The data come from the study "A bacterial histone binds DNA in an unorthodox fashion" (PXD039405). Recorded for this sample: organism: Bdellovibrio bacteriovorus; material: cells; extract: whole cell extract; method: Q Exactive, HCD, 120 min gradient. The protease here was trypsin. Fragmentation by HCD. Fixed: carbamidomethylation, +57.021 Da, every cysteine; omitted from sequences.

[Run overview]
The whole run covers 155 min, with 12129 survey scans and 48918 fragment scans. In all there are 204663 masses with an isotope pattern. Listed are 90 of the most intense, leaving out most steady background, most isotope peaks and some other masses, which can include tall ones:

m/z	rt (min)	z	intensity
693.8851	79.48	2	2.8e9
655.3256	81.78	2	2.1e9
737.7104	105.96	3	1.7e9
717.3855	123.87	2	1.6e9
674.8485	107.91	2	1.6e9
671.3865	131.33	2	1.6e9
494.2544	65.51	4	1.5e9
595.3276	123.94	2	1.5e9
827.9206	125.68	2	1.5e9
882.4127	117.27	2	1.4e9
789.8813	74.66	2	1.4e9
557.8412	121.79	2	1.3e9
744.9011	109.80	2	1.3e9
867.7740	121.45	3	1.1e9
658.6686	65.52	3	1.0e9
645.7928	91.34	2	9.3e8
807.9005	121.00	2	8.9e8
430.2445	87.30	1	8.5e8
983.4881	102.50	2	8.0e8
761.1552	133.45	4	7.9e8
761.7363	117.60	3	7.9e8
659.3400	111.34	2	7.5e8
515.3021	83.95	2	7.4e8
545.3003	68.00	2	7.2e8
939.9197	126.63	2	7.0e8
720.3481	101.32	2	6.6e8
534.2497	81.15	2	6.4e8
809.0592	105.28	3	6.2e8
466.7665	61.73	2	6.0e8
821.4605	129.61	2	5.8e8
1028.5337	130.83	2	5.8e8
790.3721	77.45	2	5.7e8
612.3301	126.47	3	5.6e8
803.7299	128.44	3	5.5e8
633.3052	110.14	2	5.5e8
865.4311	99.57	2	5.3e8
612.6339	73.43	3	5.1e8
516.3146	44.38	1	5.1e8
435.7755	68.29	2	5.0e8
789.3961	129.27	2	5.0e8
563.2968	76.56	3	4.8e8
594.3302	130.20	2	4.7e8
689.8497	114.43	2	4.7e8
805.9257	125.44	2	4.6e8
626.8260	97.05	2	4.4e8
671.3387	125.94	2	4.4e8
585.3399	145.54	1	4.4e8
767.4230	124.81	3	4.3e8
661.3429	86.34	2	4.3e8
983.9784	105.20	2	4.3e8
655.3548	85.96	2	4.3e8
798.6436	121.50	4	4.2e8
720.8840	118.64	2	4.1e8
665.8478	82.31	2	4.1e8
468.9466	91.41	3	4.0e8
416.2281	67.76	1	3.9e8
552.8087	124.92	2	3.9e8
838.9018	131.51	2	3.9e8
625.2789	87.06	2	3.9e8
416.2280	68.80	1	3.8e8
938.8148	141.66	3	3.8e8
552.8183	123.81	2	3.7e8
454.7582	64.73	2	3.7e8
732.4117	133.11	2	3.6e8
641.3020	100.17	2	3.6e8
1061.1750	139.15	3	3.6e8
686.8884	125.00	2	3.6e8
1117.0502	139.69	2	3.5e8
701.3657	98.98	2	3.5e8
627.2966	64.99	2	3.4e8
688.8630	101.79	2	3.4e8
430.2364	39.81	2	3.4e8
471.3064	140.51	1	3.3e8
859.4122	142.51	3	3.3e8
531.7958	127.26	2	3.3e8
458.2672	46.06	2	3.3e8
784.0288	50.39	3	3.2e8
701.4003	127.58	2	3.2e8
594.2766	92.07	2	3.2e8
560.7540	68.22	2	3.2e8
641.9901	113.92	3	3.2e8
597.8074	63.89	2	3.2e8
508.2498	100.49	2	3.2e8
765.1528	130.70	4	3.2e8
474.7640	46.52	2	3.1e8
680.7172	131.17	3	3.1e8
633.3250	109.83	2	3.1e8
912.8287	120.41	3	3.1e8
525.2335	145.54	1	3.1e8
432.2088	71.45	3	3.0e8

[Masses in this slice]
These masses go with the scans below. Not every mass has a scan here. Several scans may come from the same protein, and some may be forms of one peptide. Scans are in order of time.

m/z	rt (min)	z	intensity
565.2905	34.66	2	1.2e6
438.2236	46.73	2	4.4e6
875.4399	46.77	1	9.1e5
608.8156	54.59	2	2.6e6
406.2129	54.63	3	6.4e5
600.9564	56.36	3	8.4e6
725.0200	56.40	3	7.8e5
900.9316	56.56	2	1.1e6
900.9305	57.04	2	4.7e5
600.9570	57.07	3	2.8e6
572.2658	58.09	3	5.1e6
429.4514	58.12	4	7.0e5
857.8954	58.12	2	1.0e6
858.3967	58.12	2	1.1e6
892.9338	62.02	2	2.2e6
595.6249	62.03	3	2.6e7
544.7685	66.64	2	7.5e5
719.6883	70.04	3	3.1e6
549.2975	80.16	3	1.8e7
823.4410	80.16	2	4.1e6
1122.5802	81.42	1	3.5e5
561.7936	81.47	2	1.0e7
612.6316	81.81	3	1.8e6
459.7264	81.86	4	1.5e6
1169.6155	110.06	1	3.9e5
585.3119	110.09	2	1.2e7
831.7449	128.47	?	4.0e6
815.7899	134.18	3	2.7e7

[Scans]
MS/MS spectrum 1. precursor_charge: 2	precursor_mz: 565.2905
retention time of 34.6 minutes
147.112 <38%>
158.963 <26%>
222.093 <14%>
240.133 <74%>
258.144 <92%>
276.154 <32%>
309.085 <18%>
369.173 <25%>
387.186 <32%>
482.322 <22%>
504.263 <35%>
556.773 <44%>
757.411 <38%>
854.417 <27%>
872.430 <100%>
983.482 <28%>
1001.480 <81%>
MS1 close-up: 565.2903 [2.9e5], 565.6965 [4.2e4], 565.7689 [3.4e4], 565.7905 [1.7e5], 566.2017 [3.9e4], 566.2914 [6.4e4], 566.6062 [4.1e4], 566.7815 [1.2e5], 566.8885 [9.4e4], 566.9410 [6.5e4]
Peaks accounted for:
y1 +K 147.11
y2 +E 276.15
y4 +VE 504.26
y7 +GPV 757.41
y8 +D 872.43
y9 +E 1001.48
b2 +KE 258.14
b8 854.42
b9 +E 983.48
y3-H2O 387.19
b2-H2O 240.13
precursor-NH3++ 556.77
DGPV internal 369.17
Top candidate: KEDGPVVEEK
Chance of being right: 99%
Protein: Lipoprotein (Bd1804, Q6MM41)

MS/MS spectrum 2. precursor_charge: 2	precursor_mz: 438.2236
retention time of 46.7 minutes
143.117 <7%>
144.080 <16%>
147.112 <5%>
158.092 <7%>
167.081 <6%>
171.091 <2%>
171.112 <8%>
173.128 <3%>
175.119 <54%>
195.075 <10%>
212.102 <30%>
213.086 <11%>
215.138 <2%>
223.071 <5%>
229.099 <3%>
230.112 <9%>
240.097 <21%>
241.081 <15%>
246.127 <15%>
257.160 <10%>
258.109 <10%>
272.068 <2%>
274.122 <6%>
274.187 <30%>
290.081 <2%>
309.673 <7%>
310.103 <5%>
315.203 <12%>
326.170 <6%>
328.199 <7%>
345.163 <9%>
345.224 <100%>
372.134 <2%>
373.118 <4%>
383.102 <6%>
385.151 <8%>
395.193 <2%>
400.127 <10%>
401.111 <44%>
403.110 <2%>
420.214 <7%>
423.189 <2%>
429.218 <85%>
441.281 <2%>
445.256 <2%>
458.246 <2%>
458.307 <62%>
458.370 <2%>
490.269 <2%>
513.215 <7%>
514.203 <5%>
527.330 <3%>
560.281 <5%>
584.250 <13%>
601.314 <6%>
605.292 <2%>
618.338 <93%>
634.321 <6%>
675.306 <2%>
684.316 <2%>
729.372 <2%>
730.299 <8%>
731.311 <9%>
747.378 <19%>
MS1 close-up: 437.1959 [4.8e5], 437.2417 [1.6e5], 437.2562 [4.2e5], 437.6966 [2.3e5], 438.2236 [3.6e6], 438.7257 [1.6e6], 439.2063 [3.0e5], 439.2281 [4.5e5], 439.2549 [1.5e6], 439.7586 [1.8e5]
Peaks accounted for:
y1 +R 175.12
y2 +V 274.19
y3 +A 345.22
y4 +L 458.31
y5 +C 618.34
y5++ 309.67
y6 +E 747.38
b2 +QE 258.11
y1-NH3 158.09
y2-NH3 257.16
y3-NH3 328.20
y4-NH3 441.28
y5-NH3 601.31
y6-H2O 729.37
b2-H2O 240.10
b2-NH3 241.08
b3-H2O 400.13
b3-NH3 401.11
b4-H2O 513.22
b5-H2O 584.25
a2 230.11
precursor-H2O++ 429.22
AV-CO internal 143.12
AV internal 171.11
CL-CO internal 246.13
EC-H2O internal 272.07
CL internal 274.12
EC internal 290.08
Top candidate: QECLAVR
Chance of being right: 99%
Protein: Pyruvate dehydrogenase E1 component (ace, Q6MQR6)

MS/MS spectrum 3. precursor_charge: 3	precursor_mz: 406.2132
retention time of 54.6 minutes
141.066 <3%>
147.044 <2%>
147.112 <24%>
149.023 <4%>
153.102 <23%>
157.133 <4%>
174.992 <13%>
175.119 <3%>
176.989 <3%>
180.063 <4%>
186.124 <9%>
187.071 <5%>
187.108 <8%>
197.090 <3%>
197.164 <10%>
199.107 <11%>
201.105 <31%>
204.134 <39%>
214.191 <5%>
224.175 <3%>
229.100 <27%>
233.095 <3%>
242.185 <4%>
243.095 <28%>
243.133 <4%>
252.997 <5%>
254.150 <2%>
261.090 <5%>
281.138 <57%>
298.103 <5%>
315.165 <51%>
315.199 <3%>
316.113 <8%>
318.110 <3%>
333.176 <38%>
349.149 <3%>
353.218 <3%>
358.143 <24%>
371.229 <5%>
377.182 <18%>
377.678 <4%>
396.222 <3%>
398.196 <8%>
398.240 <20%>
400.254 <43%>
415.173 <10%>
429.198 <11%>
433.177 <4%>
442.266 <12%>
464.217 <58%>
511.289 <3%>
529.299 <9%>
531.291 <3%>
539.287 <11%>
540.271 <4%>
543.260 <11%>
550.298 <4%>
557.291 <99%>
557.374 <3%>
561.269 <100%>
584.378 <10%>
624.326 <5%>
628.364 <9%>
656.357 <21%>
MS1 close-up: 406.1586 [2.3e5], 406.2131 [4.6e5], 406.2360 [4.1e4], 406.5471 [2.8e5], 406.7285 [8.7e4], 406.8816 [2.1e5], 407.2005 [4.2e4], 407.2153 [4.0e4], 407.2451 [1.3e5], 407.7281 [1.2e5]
Peaks accounted for:
y1 +K 147.11
y2 +G 204.13
y3 +E 333.18
y4 +M 464.22
y5 +P 561.27
y5++ 281.14
b2 +KI 242.19
b3 +E 371.23
b4 +A 442.27
b5 +D 557.29
b6 +V 656.36
y2-H2O 186.12
y2-NH3 187.11
y3-H2O 315.17
y5-H2O 543.26
b2-H2O 224.18
b3-H2O 353.22
b5-H2O 539.29
b5-NH3 540.27
a2 214.19
a5 529.30
a6 628.36
AD internal 187.07
PM-CO internal 201.11
PM internal 229.10
ME-CO internal 233.10
IE internal 243.13
ME internal 261.09
EAD-H2O internal 298.10
EAD internal 316.11
MEG internal 318.11
PME internal 358.14
IEAD internal 429.20
Top candidate: KIEADVPMEGK
Chance of being right: 99%
Protein: Lipoprotein (Bd1804, Q6MM41)

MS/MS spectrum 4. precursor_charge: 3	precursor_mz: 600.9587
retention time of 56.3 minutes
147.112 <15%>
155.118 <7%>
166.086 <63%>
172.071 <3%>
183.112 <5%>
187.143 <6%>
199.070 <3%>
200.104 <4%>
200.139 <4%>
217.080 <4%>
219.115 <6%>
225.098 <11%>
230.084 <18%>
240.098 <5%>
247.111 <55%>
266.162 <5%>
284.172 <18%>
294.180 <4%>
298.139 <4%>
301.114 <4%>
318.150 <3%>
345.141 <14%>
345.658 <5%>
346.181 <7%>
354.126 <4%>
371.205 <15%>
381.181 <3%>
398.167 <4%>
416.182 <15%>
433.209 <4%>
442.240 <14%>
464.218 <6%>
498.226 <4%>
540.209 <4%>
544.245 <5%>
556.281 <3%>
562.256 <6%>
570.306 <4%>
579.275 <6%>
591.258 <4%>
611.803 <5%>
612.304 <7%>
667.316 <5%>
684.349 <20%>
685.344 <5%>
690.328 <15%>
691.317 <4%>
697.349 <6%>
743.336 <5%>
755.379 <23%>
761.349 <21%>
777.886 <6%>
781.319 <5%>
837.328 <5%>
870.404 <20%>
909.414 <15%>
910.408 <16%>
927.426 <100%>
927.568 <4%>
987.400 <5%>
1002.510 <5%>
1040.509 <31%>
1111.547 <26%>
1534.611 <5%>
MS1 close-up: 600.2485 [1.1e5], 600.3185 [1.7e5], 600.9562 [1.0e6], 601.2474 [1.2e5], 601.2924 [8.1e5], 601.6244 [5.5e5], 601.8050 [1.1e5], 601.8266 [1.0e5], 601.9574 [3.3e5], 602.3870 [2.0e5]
Peaks accounted for:
y1 +K 147.11
y2 +H 284.17
y3 +S 371.21
y4 +A 442.24
y5 +Q 570.31
y6 +N 684.35
y7 +A 755.38
y8 +D 870.40
y9 +G 927.43
y9++ 464.22
y10 +L 1040.51
y11 +A 1111.55
y11++ 556.28
y15++ 777.89
b2 +VM(ox) 247.11
b3 +V 346.18
b4 +S 433.21
b5 +E 562.26
b7 +QA 761.35
y2-H2O 266.16
y6-NH3 667.32
y9-H2O 909.41
y9-NH3 910.41
y12-NH3++ 611.80
b2-CH4SO 183.11
b5-H2O 544.25
b7-CH4SO 697.35
b7-H2O 743.34
a2 219.12
SE-H2O internal 199.07
QA internal 200.10
SE internal 217.08
SH internal 225.10
DAN internal 301.11
SEQ internal 345.14
y12-NH3++ M+1 612.30
Top candidate: VM(ox)VSEQALGDANQASHK
Chance of being right: 99%
Protein: Pyruvate dehydrogenase E1 component (ace, Q6MQR6)

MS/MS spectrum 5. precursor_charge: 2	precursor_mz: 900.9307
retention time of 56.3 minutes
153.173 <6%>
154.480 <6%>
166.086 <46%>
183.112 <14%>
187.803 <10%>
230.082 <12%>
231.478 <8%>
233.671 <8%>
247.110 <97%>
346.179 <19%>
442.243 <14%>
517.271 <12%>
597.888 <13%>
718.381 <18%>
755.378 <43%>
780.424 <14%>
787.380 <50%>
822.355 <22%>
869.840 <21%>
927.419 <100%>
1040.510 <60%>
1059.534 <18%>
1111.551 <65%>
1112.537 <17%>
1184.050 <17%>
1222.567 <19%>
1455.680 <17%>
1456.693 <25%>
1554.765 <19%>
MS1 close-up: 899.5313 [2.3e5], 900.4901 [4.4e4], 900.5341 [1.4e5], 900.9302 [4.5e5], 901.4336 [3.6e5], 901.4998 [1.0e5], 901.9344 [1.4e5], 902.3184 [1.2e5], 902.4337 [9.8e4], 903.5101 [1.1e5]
Same neutral mass as scan 4, in a different charge state and at about the same time. Shared peaks include scan 4's b2, b3, y4, y7, y9, y10 and y11.
Peaks accounted for:
y4 442.24
y7 +ANQ 755.38
y9 +GD 927.42
y10 +L 1040.51
y11 +A 1111.55
y14 +SEQ 1455.68
b2 +VM(ox) 247.11
b3 +V 346.18
b2-CH4SO 183.11
y14 M+1 1456.69
Top candidate: VM(ox)VSEQALGDANQASHK
Chance of being right: 90%
Protein: Pyruvate dehydrogenase E1 component (ace, Q6MQR6)

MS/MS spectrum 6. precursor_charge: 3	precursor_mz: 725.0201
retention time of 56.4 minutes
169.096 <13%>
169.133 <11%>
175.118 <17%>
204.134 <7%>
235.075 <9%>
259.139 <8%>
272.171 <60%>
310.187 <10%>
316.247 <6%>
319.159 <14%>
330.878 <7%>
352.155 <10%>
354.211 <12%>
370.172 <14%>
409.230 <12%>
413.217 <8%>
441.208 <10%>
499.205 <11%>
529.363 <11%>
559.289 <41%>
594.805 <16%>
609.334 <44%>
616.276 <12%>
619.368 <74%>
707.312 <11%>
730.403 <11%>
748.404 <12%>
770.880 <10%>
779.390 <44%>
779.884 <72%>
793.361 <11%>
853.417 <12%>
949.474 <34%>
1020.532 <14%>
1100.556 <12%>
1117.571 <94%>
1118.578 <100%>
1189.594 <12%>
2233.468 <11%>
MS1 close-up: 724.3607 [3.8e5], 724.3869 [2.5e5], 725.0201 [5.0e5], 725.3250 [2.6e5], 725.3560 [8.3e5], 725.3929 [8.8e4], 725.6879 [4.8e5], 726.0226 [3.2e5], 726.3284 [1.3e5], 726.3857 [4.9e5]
Peaks accounted for:
y1 +R 175.12
y2 +P 272.17
y3 +H 409.23
y5 +PL 619.37
y5++ 310.19
y6 +E 748.40
y8 +SN 949.47
y9 +A 1020.53
y10 +P 1117.57
y10++ 559.29
y11++ +A 594.81
y15++ 779.39
b7 616.28
y6-H2O 730.40
y10-NH3 1100.56
y15-NH3++ 770.88
AP internal 169.10
SM(ox) internal 235.08
PSGQ internal 370.17
PSGQA internal 441.21
y10 M+1 1118.58
Top candidate: AGGPVSM(ox)PSGQAPASNEPLHPR
Chance of being right: 90%
Protein: Lipoprotein (Bd1804, Q6MM41)

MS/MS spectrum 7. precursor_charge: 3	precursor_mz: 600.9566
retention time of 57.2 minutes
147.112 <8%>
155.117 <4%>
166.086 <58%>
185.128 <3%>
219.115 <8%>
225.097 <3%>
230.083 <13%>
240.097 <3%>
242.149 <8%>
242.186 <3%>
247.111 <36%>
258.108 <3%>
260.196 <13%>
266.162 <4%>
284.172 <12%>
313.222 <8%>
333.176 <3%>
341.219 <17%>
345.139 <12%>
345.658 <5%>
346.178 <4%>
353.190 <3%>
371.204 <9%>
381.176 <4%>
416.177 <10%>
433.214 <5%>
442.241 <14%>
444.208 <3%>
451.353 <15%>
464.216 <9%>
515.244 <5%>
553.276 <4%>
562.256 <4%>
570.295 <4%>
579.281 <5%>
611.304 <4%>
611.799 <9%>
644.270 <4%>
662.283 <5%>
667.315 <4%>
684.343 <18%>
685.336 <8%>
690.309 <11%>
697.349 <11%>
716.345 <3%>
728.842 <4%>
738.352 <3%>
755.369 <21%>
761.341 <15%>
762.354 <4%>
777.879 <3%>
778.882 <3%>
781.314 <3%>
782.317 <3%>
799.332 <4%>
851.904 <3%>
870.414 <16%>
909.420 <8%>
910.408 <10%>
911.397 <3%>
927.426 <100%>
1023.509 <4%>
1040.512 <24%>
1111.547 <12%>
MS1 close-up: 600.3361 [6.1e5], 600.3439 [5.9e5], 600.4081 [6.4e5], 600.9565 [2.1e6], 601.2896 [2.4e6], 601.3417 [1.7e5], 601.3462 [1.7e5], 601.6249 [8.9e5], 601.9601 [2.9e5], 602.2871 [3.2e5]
Same neutral mass as scan 5, in a different charge state. Shared peaks include scan 5's b2, b3, y4, y7, y9, y10 and y11.
Peaks accounted for:
y1 +K 147.11
y2 +H 284.17
y3 +S 371.20
y4 +A 442.24
y5 +Q 570.30
y6 +N 684.34
y7 +A 755.37
y8 +D 870.41
y9 +G 927.43
y9++ 464.22
y10 +L 1040.51
y11 +A 1111.55
y15++ 777.88
b2 +VM(ox) 247.11
b3 +V 346.18
b4 +S 433.21
b5 +E 562.26
b6 +Q 690.31
b7 +A 761.34
y2-H2O 266.16
y3-H2O 353.19
y5-NH3 553.28
y6-NH3 667.32
y7-NH3 738.35
y9-H2O 909.42
y9-NH3 910.41
y12-H2O++ 611.30
y12-NH3++ 611.80
b7-CH4SO 697.35
a2 219.12
AL internal 185.13
SH internal 225.10
EQ-H2O internal 240.10
ALG internal 242.15
EQ internal 258.11
SEQ internal 345.14
SEQA internal 416.18
VSEQ internal 444.21
Top candidate: VM(ox)VSEQALGDANQASHK
Chance of being right: 99%
Protein: Pyruvate dehydrogenase E1 component (ace, Q6MQR6)

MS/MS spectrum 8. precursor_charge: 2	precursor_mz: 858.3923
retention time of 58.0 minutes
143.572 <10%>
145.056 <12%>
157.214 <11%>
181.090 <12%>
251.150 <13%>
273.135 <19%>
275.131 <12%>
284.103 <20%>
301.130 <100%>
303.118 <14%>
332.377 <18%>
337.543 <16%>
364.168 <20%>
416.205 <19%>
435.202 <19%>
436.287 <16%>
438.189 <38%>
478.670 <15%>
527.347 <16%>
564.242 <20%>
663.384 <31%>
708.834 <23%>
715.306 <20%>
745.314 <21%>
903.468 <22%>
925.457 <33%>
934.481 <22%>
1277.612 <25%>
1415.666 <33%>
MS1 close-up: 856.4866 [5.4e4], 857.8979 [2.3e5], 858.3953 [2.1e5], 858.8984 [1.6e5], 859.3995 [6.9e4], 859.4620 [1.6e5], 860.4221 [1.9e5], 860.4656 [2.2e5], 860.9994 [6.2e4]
Peaks accounted for:
y3 +CGK 364.17
y4 +A 435.20
y5 +E 564.24
y9 934.48
y12 +LDD 1277.61
b2 +YH 301.13
b3 +H 438.19
a2 273.14
HL internal 251.15
Top candidate: YHHLDDASIVEACGK isolated at M+1
Chance of being right: 85%
Protein: Pyruvate dehydrogenase E1 component (ace, Q6MQR6)

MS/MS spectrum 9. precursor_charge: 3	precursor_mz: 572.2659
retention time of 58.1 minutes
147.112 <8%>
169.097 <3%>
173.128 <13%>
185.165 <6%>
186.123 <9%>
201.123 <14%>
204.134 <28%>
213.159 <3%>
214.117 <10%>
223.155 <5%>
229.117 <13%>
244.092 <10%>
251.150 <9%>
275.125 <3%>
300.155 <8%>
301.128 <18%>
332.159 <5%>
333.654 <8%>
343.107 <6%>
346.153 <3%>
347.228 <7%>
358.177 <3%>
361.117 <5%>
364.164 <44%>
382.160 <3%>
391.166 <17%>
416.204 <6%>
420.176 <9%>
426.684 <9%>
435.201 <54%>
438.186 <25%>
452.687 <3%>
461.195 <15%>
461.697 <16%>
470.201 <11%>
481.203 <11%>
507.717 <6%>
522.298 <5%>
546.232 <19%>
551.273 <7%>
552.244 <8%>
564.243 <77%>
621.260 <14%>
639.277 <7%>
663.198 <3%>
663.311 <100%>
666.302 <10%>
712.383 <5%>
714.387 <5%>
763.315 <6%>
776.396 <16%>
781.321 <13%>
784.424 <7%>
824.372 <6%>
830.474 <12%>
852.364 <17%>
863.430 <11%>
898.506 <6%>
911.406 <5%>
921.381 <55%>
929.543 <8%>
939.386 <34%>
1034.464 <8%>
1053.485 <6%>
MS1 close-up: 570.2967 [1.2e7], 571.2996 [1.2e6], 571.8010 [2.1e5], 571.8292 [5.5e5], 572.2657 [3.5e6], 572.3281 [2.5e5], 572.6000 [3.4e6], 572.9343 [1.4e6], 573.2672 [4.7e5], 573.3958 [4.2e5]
Peaks accounted for:
y1 +K 147.11
y2 +G 204.13
y3 +C 364.16
y4 +A 435.20
y5 +E 564.24
y6 +V 663.31
y6++ 332.16
y7 +I 776.40
y8 +S 863.43
b2 +YH 301.13
b3 +H 438.19
b4 +L 551.27
b5 +D 666.30
b5++ 333.65
b6 +D 781.32
b6++ 391.17
b7 +A 852.36
b7++ 426.68
b8 +S 939.39
b8++ 470.20
y2-H2O 186.12
y3-H2O 346.15
y5-H2O 546.23
b3-H2O 420.18
b6-H2O 763.32
b6-H2O++ 382.16
b8-H2O 921.38
b8-H2O++ 461.20
b9-H2O 1034.46
a7 824.37
SI-CO internal 173.13
IV-CO internal 185.17
SI internal 201.12
IV internal 213.16
HL-CO internal 223.16
LD internal 229.12
HL internal 251.15
HH internal 275.13
VEA internal 300.16
EAC-H2O internal 343.11
EAC internal 361.12
HLDD internal 481.20
b8-H2O++ M+1 461.70
Top candidate: YHHLDDASIVEACGK
Chance of being right: 99%
Protein: Pyruvate dehydrogenase E1 component (ace, Q6MQR6)

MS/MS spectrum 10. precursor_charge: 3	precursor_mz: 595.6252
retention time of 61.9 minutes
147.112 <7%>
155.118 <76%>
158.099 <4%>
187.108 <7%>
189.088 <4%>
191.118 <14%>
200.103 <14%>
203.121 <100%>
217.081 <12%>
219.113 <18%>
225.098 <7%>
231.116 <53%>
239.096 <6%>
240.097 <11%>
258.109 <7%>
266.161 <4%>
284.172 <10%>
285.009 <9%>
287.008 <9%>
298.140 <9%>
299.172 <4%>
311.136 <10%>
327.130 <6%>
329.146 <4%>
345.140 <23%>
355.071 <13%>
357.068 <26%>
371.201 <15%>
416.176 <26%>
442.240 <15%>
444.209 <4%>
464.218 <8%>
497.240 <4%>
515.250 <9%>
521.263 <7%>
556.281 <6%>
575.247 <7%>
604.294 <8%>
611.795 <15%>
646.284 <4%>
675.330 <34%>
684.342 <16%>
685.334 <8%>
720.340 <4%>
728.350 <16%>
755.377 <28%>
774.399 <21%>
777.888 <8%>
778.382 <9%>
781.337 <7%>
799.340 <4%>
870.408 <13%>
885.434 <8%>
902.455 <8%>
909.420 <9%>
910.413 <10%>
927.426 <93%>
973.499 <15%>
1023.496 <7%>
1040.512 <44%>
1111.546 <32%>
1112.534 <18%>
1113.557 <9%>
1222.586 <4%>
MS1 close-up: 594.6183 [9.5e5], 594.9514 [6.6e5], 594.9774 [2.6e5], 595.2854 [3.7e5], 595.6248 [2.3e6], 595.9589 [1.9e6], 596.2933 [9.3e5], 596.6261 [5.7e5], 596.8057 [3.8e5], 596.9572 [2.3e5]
Compared with scan 5, the neutral mass is about 15.99 Da lighter. The peaks in common include that scan's y4, y7, y9, y10 and y11. Moved by the same mass: scan 5's b2 to 231.12.
Peaks accounted for:
y1 +K 147.11
y2 +H 284.17
y3 +S 371.20
y4 +A 442.24
y6 +NQ 684.34
y7 +A 755.38
y8 +D 870.41
y9 +G 927.43
y9++ 464.22
y10 +L 1040.51
y11 +A 1111.55
y11++ 556.28
y14++ +SEQ 728.35
y15++ +V 777.89
b2 +VM 231.12
y2-H2O 266.16
y9-H2O 909.42
y10-NH3 1023.50
y12-NH3 1222.59
y12-NH3++ 611.80
a2 203.12
VS internal 187.11
SE-CO internal 189.09
QA internal 200.10
SE internal 217.08
SH internal 225.10
EQ-H2O internal 240.10
EQ internal 258.11
EQA-H2O internal 311.14
SEQ-H2O internal 327.13
EQA internal 329.15
SEQ internal 345.14
SEQA internal 416.18
VSEQ internal 444.21
Top candidate: VMVSEQALGDANQASHK
Chance of being right: 99%
Protein: Pyruvate dehydrogenase E1 component (ace, Q6MQR6)

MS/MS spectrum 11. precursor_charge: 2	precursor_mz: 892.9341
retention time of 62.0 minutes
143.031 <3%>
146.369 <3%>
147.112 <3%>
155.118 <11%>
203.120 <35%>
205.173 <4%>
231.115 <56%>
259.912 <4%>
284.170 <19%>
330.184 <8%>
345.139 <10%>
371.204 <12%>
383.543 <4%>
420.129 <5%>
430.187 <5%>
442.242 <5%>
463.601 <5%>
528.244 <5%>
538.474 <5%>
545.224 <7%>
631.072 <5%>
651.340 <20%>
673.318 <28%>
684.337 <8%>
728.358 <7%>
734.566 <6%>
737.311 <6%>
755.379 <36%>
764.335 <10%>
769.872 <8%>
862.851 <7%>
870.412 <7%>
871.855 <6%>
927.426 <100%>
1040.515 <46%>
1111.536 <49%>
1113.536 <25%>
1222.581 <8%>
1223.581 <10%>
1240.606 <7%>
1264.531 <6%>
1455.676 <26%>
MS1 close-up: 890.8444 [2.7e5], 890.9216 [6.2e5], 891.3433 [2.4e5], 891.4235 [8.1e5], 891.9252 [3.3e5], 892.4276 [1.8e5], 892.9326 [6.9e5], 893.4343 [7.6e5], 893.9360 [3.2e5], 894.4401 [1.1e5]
Same neutral mass as scan 10, at another charge and at about the same time. Recurring here: scan 10's y4, y6, y7, y8, y9, y10, y11 and y14++.
Peaks accounted for:
y1 +K 147.11
y2 +H 284.17
y3 +S 371.20
y4 +A 442.24
y6 +NQ 684.34
y7 +A 755.38
y8 +D 870.41
y9 +G 927.43
y10 +L 1040.52
y11 +A 1111.54
y14 +SEQ 1455.68
y14++ 728.36
b2 +VM 231.12
b3 +V 330.18
y12-NH3 1222.58
b5-H2O 528.24
a2 203.12
SEQ internal 345.14
y12-NH3 M+1 1223.58
Top candidate: VMVSEQALGDANQASHK
Chance of being right: 99%
Protein: Pyruvate dehydrogenase E1 component (ace, Q6MQR6)

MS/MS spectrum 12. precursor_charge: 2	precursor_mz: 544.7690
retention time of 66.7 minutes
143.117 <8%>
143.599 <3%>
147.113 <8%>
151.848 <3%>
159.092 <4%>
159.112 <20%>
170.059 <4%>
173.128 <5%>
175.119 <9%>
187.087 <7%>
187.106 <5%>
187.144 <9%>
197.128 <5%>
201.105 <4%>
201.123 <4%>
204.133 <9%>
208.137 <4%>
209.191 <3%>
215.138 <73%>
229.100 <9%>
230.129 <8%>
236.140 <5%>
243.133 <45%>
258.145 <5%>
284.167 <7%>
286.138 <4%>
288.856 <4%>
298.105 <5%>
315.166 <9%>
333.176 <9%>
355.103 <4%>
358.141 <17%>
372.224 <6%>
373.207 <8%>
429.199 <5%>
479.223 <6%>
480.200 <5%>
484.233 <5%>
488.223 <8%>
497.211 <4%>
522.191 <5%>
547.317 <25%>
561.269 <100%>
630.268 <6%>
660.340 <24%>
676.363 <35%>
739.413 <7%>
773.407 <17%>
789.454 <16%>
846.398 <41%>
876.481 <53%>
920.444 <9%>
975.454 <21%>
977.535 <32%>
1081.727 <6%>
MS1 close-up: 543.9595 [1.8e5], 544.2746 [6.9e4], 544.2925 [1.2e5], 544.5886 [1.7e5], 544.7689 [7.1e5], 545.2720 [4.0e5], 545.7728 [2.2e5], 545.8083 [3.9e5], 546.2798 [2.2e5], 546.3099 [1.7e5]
Relative to scan 3, the neutral mass is about 128.09 Da lighter. Shared peaks include scan 3's y1, y2, y3 and y5. Shifted by that mass: that scan's b3 to 243.13 (b2 here), b5 to 429.20 (b4 here).
Peaks accounted for:
y1 +K 147.11
y2 +G 204.13
y3 +E 333.18
y5 +PM 561.27
y6 +V 660.34
y8 +AD 846.40
y9 +E 975.45
y9++ 488.22
b2 +IE 243.13
b4 +AD 429.20
y2-NH3 187.11
y3-H2O 315.17
y9-H2O++ 479.22
a2 215.14
VP internal 197.13
PM-CO internal 201.11
PM internal 229.10
ADV internal 286.14
PME internal 358.14
Top candidate: IEADVPMEGK
Chance of being right: 99%
Protein: Lipoprotein (Bd1804, Q6MM41)

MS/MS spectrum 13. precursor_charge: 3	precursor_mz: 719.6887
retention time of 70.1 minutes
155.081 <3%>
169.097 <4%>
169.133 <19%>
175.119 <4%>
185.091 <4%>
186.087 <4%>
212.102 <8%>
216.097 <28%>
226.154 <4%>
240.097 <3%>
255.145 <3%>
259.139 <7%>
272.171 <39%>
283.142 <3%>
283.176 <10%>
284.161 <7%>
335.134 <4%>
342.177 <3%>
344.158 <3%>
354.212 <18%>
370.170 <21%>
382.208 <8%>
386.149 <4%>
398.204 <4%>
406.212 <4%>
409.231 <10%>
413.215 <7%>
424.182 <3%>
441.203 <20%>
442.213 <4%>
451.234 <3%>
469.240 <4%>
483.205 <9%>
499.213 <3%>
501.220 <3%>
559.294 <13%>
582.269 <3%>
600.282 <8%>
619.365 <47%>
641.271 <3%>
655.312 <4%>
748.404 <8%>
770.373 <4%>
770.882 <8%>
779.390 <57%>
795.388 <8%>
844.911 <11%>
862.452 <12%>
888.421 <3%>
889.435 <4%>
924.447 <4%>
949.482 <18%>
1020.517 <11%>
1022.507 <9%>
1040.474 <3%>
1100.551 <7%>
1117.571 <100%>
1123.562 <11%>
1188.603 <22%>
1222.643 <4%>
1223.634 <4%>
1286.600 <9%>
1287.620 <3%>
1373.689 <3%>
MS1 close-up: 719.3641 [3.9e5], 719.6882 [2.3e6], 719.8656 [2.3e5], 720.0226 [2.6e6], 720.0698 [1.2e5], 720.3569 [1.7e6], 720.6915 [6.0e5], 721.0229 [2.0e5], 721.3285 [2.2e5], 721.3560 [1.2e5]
Against scan 6, the neutral mass is about 15.99 Da lighter. Shared peaks include scan 6's y3, y5, y6, y8, y9, y10, y10++ and y15++. Moved by the same mass: that scan's b7 to 600.28.
Peaks accounted for:
y1 +R 175.12
y2 +P 272.17
y3 +H 409.23
y5 +PL 619.37
y6 +E 748.40
y7 +N 862.45
y8 +S 949.48
y9 +A 1020.52
y10 +P 1117.57
y10++ 559.29
y11 +A 1188.60
y13 +GQ 1373.69
y15++ +PS 779.39
y16++ +M 844.91
y17++ +S 888.42
b3 +AGG 186.09
b4 +P 283.14
b5 +V 382.21
b6 +S 469.24
b7 +M 600.28
b12 1040.47
y2-NH3 255.15
y10-NH3 1100.55
y15-NH3++ 770.88
b6-H2O 451.23
b7-H2O 582.27
a5 354.21
GP internal 155.08
AP internal 169.10
PS internal 185.09
GGP internal 212.10
PVS internal 284.16
SGQA internal 344.16
PSGQ internal 370.17
PASNE internal 499.21
Top candidate: AGGPVSMPSGQAPASNEPLHPR
Chance of being right: 99%
Protein: Lipoprotein (Bd1804, Q6MM41)

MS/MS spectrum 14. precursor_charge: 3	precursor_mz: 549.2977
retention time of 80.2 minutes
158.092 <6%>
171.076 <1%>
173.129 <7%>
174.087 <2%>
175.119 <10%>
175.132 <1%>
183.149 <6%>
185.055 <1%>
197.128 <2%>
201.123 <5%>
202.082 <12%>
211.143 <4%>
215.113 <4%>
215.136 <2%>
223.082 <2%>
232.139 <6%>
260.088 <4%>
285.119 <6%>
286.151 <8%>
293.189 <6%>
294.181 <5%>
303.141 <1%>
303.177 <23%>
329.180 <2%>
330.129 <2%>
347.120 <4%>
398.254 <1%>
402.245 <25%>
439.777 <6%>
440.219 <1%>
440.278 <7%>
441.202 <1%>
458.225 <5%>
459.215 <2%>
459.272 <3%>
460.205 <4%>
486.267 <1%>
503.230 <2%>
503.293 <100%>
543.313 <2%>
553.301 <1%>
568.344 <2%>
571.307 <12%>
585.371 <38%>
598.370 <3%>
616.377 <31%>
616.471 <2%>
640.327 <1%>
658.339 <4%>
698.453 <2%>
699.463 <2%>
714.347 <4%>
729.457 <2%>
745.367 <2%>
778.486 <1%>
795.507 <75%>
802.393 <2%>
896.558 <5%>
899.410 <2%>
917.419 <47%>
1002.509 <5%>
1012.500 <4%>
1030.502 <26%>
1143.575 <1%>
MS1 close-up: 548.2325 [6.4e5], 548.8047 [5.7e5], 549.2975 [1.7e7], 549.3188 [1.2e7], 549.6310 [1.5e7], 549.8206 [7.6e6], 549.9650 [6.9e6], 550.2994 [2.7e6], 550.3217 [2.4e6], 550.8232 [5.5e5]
Peaks accounted for:
y1 +R 175.12
y2 +G 232.14
y3 +A 303.18
y4 +V 402.25
y5 +T 503.29
y6 +I 616.38
y7 +L 729.46
b3 +KAE 329.18
b4 +E 458.23
b5 +I 571.31
b6 +S 658.34
b7 +S 745.37
b8 +G 802.39
b9 +D 917.42
b9++ 459.22
b10 +L 1030.50
y1-NH3 158.09
y2-NH3 215.11
y3-NH3 286.15
y5-NH3 486.27
y6-H2O 598.37
b4-NH3 441.20
b5-H2O 553.30
b6-H2O 640.33
b9-H2O 899.41
b10-H2O 1012.50
a5 543.31
a10 1002.51
IS-CO internal 173.13
IS internal 201.12
SGD internal 260.09
AEE internal 330.13
SSGD internal 347.12
Top candidate: KAEEISSGDLITVAGR
Chance of being right: 99%
Protein: Pyruvate dehydrogenase E1 component (ace, Q6MQR6)
Probable second peptide in the scan: NSTPIPVITR [z=2] - b2 202.08, y5 585.37, y6 698.45, y7 795.51, y8 896.56

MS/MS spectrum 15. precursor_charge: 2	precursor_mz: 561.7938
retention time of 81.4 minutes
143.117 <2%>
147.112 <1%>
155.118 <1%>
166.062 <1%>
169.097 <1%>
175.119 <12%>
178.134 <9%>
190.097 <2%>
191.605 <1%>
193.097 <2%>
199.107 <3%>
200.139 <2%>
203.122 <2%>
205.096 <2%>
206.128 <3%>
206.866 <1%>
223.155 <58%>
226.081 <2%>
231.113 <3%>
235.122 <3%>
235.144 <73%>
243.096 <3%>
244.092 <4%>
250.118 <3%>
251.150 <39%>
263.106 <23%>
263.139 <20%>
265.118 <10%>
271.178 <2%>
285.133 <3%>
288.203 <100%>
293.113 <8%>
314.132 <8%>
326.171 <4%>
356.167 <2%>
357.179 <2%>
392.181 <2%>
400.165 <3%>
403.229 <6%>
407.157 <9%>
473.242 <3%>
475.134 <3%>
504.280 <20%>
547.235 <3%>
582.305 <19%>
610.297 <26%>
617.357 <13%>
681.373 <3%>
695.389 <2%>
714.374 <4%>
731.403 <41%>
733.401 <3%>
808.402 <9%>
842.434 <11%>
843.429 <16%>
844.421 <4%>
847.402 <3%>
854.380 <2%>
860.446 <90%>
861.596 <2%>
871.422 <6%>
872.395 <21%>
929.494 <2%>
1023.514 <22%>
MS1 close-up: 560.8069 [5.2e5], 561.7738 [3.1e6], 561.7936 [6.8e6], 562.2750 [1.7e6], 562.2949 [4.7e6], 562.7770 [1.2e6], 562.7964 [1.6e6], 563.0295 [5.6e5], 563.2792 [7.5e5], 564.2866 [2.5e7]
Peaks accounted for:
y1 +R 175.12
y2 +I 288.20
y3 +D 403.23
y4 +T 504.28
y5 +L 617.36
y6 +N 731.40
y7 +E 860.45
y8 +Y 1023.51
b2 +VY 263.14
b3 +E 392.18
y2-NH3 271.18
y6-NH3 714.37
y7-H2O 842.43
a2 235.14
EN-H2O internal 226.08
EN internal 244.09
YE-CO internal 265.12
YE internal 293.11
ENL internal 357.18
YEN internal 407.16
Top candidate: VYENLTDIR
Chance of being right: 99%
Protein: Lipoprotein (Bd1804, Q6MM41)

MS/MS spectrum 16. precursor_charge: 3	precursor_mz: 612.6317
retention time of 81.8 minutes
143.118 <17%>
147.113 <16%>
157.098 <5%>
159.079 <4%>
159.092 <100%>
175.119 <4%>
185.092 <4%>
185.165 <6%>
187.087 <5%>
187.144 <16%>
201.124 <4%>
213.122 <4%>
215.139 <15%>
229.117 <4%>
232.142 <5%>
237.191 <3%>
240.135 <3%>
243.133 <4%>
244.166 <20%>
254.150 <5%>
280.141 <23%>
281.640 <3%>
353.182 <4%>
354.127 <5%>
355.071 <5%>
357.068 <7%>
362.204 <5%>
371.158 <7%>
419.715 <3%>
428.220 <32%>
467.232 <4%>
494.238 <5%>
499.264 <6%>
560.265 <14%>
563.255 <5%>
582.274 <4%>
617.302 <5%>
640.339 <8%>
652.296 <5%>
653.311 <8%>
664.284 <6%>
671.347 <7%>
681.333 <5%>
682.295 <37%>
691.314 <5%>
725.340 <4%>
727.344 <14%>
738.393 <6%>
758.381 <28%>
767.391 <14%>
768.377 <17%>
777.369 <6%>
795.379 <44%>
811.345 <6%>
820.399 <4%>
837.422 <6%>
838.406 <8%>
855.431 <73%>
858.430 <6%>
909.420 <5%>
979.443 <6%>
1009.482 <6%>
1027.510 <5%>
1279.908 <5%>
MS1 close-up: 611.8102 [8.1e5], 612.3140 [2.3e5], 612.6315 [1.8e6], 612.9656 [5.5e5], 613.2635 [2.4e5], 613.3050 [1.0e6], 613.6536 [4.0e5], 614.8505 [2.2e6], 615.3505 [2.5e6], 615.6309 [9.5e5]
Peaks accounted for:
y1 +K 147.11
y3 +SQ 362.20
y4 +H 499.26
y6 +AT 671.35
y7 +S 758.38
y8 +P 855.43
y8++ 428.22
b3 +AAH 280.14
b6 +WTD 682.30
b7 +L 795.38
y8-H2O 837.42
y8-NH3 838.41
b6-H2O 664.28
b7-H2O 777.37
PS-CO internal 157.10
SA internal 159.08
PS internal 185.09
DL-CO internal 201.12
DL internal 229.12
PSATH internal 494.24
immonium W 159.09
Top candidate: AAHWTDLWPSATHSQK
Chance of being right: 99%
Protein: Pyruvate dehydrogenase E1 component (ace, Q6MQR6)

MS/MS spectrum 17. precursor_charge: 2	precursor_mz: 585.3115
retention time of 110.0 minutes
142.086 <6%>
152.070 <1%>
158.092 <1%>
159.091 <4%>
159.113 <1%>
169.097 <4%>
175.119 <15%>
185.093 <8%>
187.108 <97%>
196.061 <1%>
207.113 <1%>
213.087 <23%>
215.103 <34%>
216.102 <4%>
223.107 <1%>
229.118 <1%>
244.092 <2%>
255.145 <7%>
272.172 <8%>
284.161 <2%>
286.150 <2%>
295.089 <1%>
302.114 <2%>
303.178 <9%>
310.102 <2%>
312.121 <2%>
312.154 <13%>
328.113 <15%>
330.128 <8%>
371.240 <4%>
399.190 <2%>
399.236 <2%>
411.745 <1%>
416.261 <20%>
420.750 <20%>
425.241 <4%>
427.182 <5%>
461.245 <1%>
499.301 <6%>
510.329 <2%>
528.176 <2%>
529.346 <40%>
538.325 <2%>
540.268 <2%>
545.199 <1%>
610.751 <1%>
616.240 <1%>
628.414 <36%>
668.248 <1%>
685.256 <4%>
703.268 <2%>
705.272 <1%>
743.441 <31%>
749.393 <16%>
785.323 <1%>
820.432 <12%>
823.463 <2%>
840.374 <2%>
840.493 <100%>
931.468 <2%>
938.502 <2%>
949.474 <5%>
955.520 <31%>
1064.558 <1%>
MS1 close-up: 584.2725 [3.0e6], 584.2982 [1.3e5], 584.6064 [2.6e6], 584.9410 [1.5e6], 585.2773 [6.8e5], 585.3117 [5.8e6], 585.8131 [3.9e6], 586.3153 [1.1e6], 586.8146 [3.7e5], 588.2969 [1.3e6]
Peaks accounted for:
y1 +R 175.12
y2 +Q 303.18
y3 +L 416.26
y4 +L 529.35
y5 +V 628.41
y6 +D 743.44
y7 +P 840.49
y7++ 420.75
y8 +D 955.52
b2 +DV 215.10
b3 +D 330.13
b4 +P 427.18
y1-NH3 158.09
y2-NH3 286.15
y3-NH3 399.24
y7-NH3 823.46
y7-H2O++ 411.75
y8-NH3 938.50
b3-H2O 312.12
a2 187.11
a4 399.19
DP-CO internal 185.09
DP internal 213.09
VDP internal 312.15
DPD internal 328.11
PDVL internal 425.24
PDVLL internal 538.33
Top candidate: DVDPDVLLQR
Chance of being right: 99%
Protein: Lipoprotein (Bd1804, Q6MM41)

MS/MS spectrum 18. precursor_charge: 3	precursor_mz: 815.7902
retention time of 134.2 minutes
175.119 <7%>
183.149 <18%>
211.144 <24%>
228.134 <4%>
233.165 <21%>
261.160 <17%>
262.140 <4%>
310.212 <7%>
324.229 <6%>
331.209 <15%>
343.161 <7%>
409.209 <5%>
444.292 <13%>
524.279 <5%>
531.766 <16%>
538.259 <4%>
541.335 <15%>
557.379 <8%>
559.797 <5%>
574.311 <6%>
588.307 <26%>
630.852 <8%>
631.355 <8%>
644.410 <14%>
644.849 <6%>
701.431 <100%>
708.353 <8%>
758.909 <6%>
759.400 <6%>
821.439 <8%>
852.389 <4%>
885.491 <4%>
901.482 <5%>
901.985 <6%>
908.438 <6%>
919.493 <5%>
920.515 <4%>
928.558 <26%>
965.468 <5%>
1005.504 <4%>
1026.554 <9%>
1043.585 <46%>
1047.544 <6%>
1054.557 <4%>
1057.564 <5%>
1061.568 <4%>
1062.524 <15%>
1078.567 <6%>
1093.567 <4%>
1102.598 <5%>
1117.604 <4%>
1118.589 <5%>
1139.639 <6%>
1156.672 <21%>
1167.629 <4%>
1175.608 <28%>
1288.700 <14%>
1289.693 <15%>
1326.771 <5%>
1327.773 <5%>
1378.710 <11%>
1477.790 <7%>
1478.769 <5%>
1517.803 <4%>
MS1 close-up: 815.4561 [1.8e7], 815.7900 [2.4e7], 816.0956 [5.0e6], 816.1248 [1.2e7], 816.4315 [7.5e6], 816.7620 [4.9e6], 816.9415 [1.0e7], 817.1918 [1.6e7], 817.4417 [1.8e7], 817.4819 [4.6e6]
Peaks accounted for:
y1 +R 175.12
y3 +GV 331.21
y4 +I 444.29
y5 +I 557.38
y6 +S 644.41
y7 +G 701.43
y9 +NL 928.56
y10 +D 1043.59
y11 +L 1156.67
y13 +GL 1326.77
y22++ 1117.60
b2 +IP 211.14
b3 +I 324.23
b10 1047.54
b10++ 524.28
b11 +A 1118.59
b11++ 559.80
b12 +G 1175.61
b12++ 588.31
b13 +L 1288.70
b13++ 644.85
b15++ +LD 758.91
y10-NH3 1026.55
y11-NH3 1139.64
a2 183.15
NL internal 228.13
PIV internal 310.21
LDN internal 343.16
b13 M+1 1289.69
y13 M+1 1327.77
Top candidate: IPIVSVHDGEAGLLDNLGSIIGVR isolated at M+1
Chance of being right: 99%
Protein: Pyruvate dehydrogenase E1 component (ace, Q6MQR6)

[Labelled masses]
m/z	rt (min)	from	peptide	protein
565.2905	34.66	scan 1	KEDGPVVEEK	Lipoprotein (Q6MM41)
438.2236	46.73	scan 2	QECLAVR	ace
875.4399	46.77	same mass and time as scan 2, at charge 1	QECLAVR	ace
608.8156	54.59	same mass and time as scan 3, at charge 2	KIEADVPMEGK	Lipoprotein (Q6MM41)
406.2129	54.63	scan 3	KIEADVPMEGK	Lipoprotein (Q6MM41)
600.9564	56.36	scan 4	VM(ox)VSEQALGDANQASHK	ace
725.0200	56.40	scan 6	AGGPVSM(ox)PSGQAPASNEPLHPR	Lipoprotein (Q6MM41)
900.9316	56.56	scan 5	VM(ox)VSEQALGDANQASHK	ace
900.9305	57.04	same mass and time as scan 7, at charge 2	VM(ox)VSEQALGDANQASHK	ace
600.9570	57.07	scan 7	VM(ox)VSEQALGDANQASHK	ace
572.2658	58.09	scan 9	YHHLDDASIVEACGK	ace
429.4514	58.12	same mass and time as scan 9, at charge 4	YHHLDDASIVEACGK	ace
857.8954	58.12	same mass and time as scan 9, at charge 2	YHHLDDASIVEACGK	ace
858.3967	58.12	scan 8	YHHLDDASIVEACGK isolated at M+1	ace
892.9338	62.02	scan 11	VMVSEQALGDANQASHK	ace
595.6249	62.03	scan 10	VMVSEQALGDANQASHK	ace
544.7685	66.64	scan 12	IEADVPMEGK	Lipoprotein (Q6MM41)
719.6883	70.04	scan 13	AGGPVSMPSGQAPASNEPLHPR	Lipoprotein (Q6MM41)
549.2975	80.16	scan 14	KAEEISSGDLITVAGR	ace
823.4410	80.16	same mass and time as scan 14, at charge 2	KAEEISSGDLITVAGR	ace
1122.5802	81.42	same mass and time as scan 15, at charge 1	VYENLTDIR	Lipoprotein (Q6MM41)
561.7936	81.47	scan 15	VYENLTDIR	Lipoprotein (Q6MM41)
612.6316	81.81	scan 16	AAHWTDLWPSATHSQK	ace
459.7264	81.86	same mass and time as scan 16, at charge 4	AAHWTDLWPSATHSQK	ace
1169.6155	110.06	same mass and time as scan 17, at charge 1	DVDPDVLLQR	Lipoprotein (Q6MM41)
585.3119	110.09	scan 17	DVDPDVLLQR	Lipoprotein (Q6MM41)
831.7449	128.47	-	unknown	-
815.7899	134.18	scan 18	IPIVSVHDGEAGLLDNLGSIIGVR isolated at M+1	ace

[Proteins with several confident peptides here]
- Scans 1, 3, 6, 12, 13, 15 and 17: 6 peptides of Lipoprotein (Bd1804, Q6MM41). These scans cover residues 23-32, 225-244, 277-298 and 309-318 of its 379 residues.
- Scans 2, 4, 5, 7, 8, 9, 10, 11, 14, 16 and 18: 6 peptides of Pyruvate dehydrogenase E1 component (ace, Q6MQR6). These scans cover residues 820-835, 837-867, 881-895 and 905-937 of its 938 residues.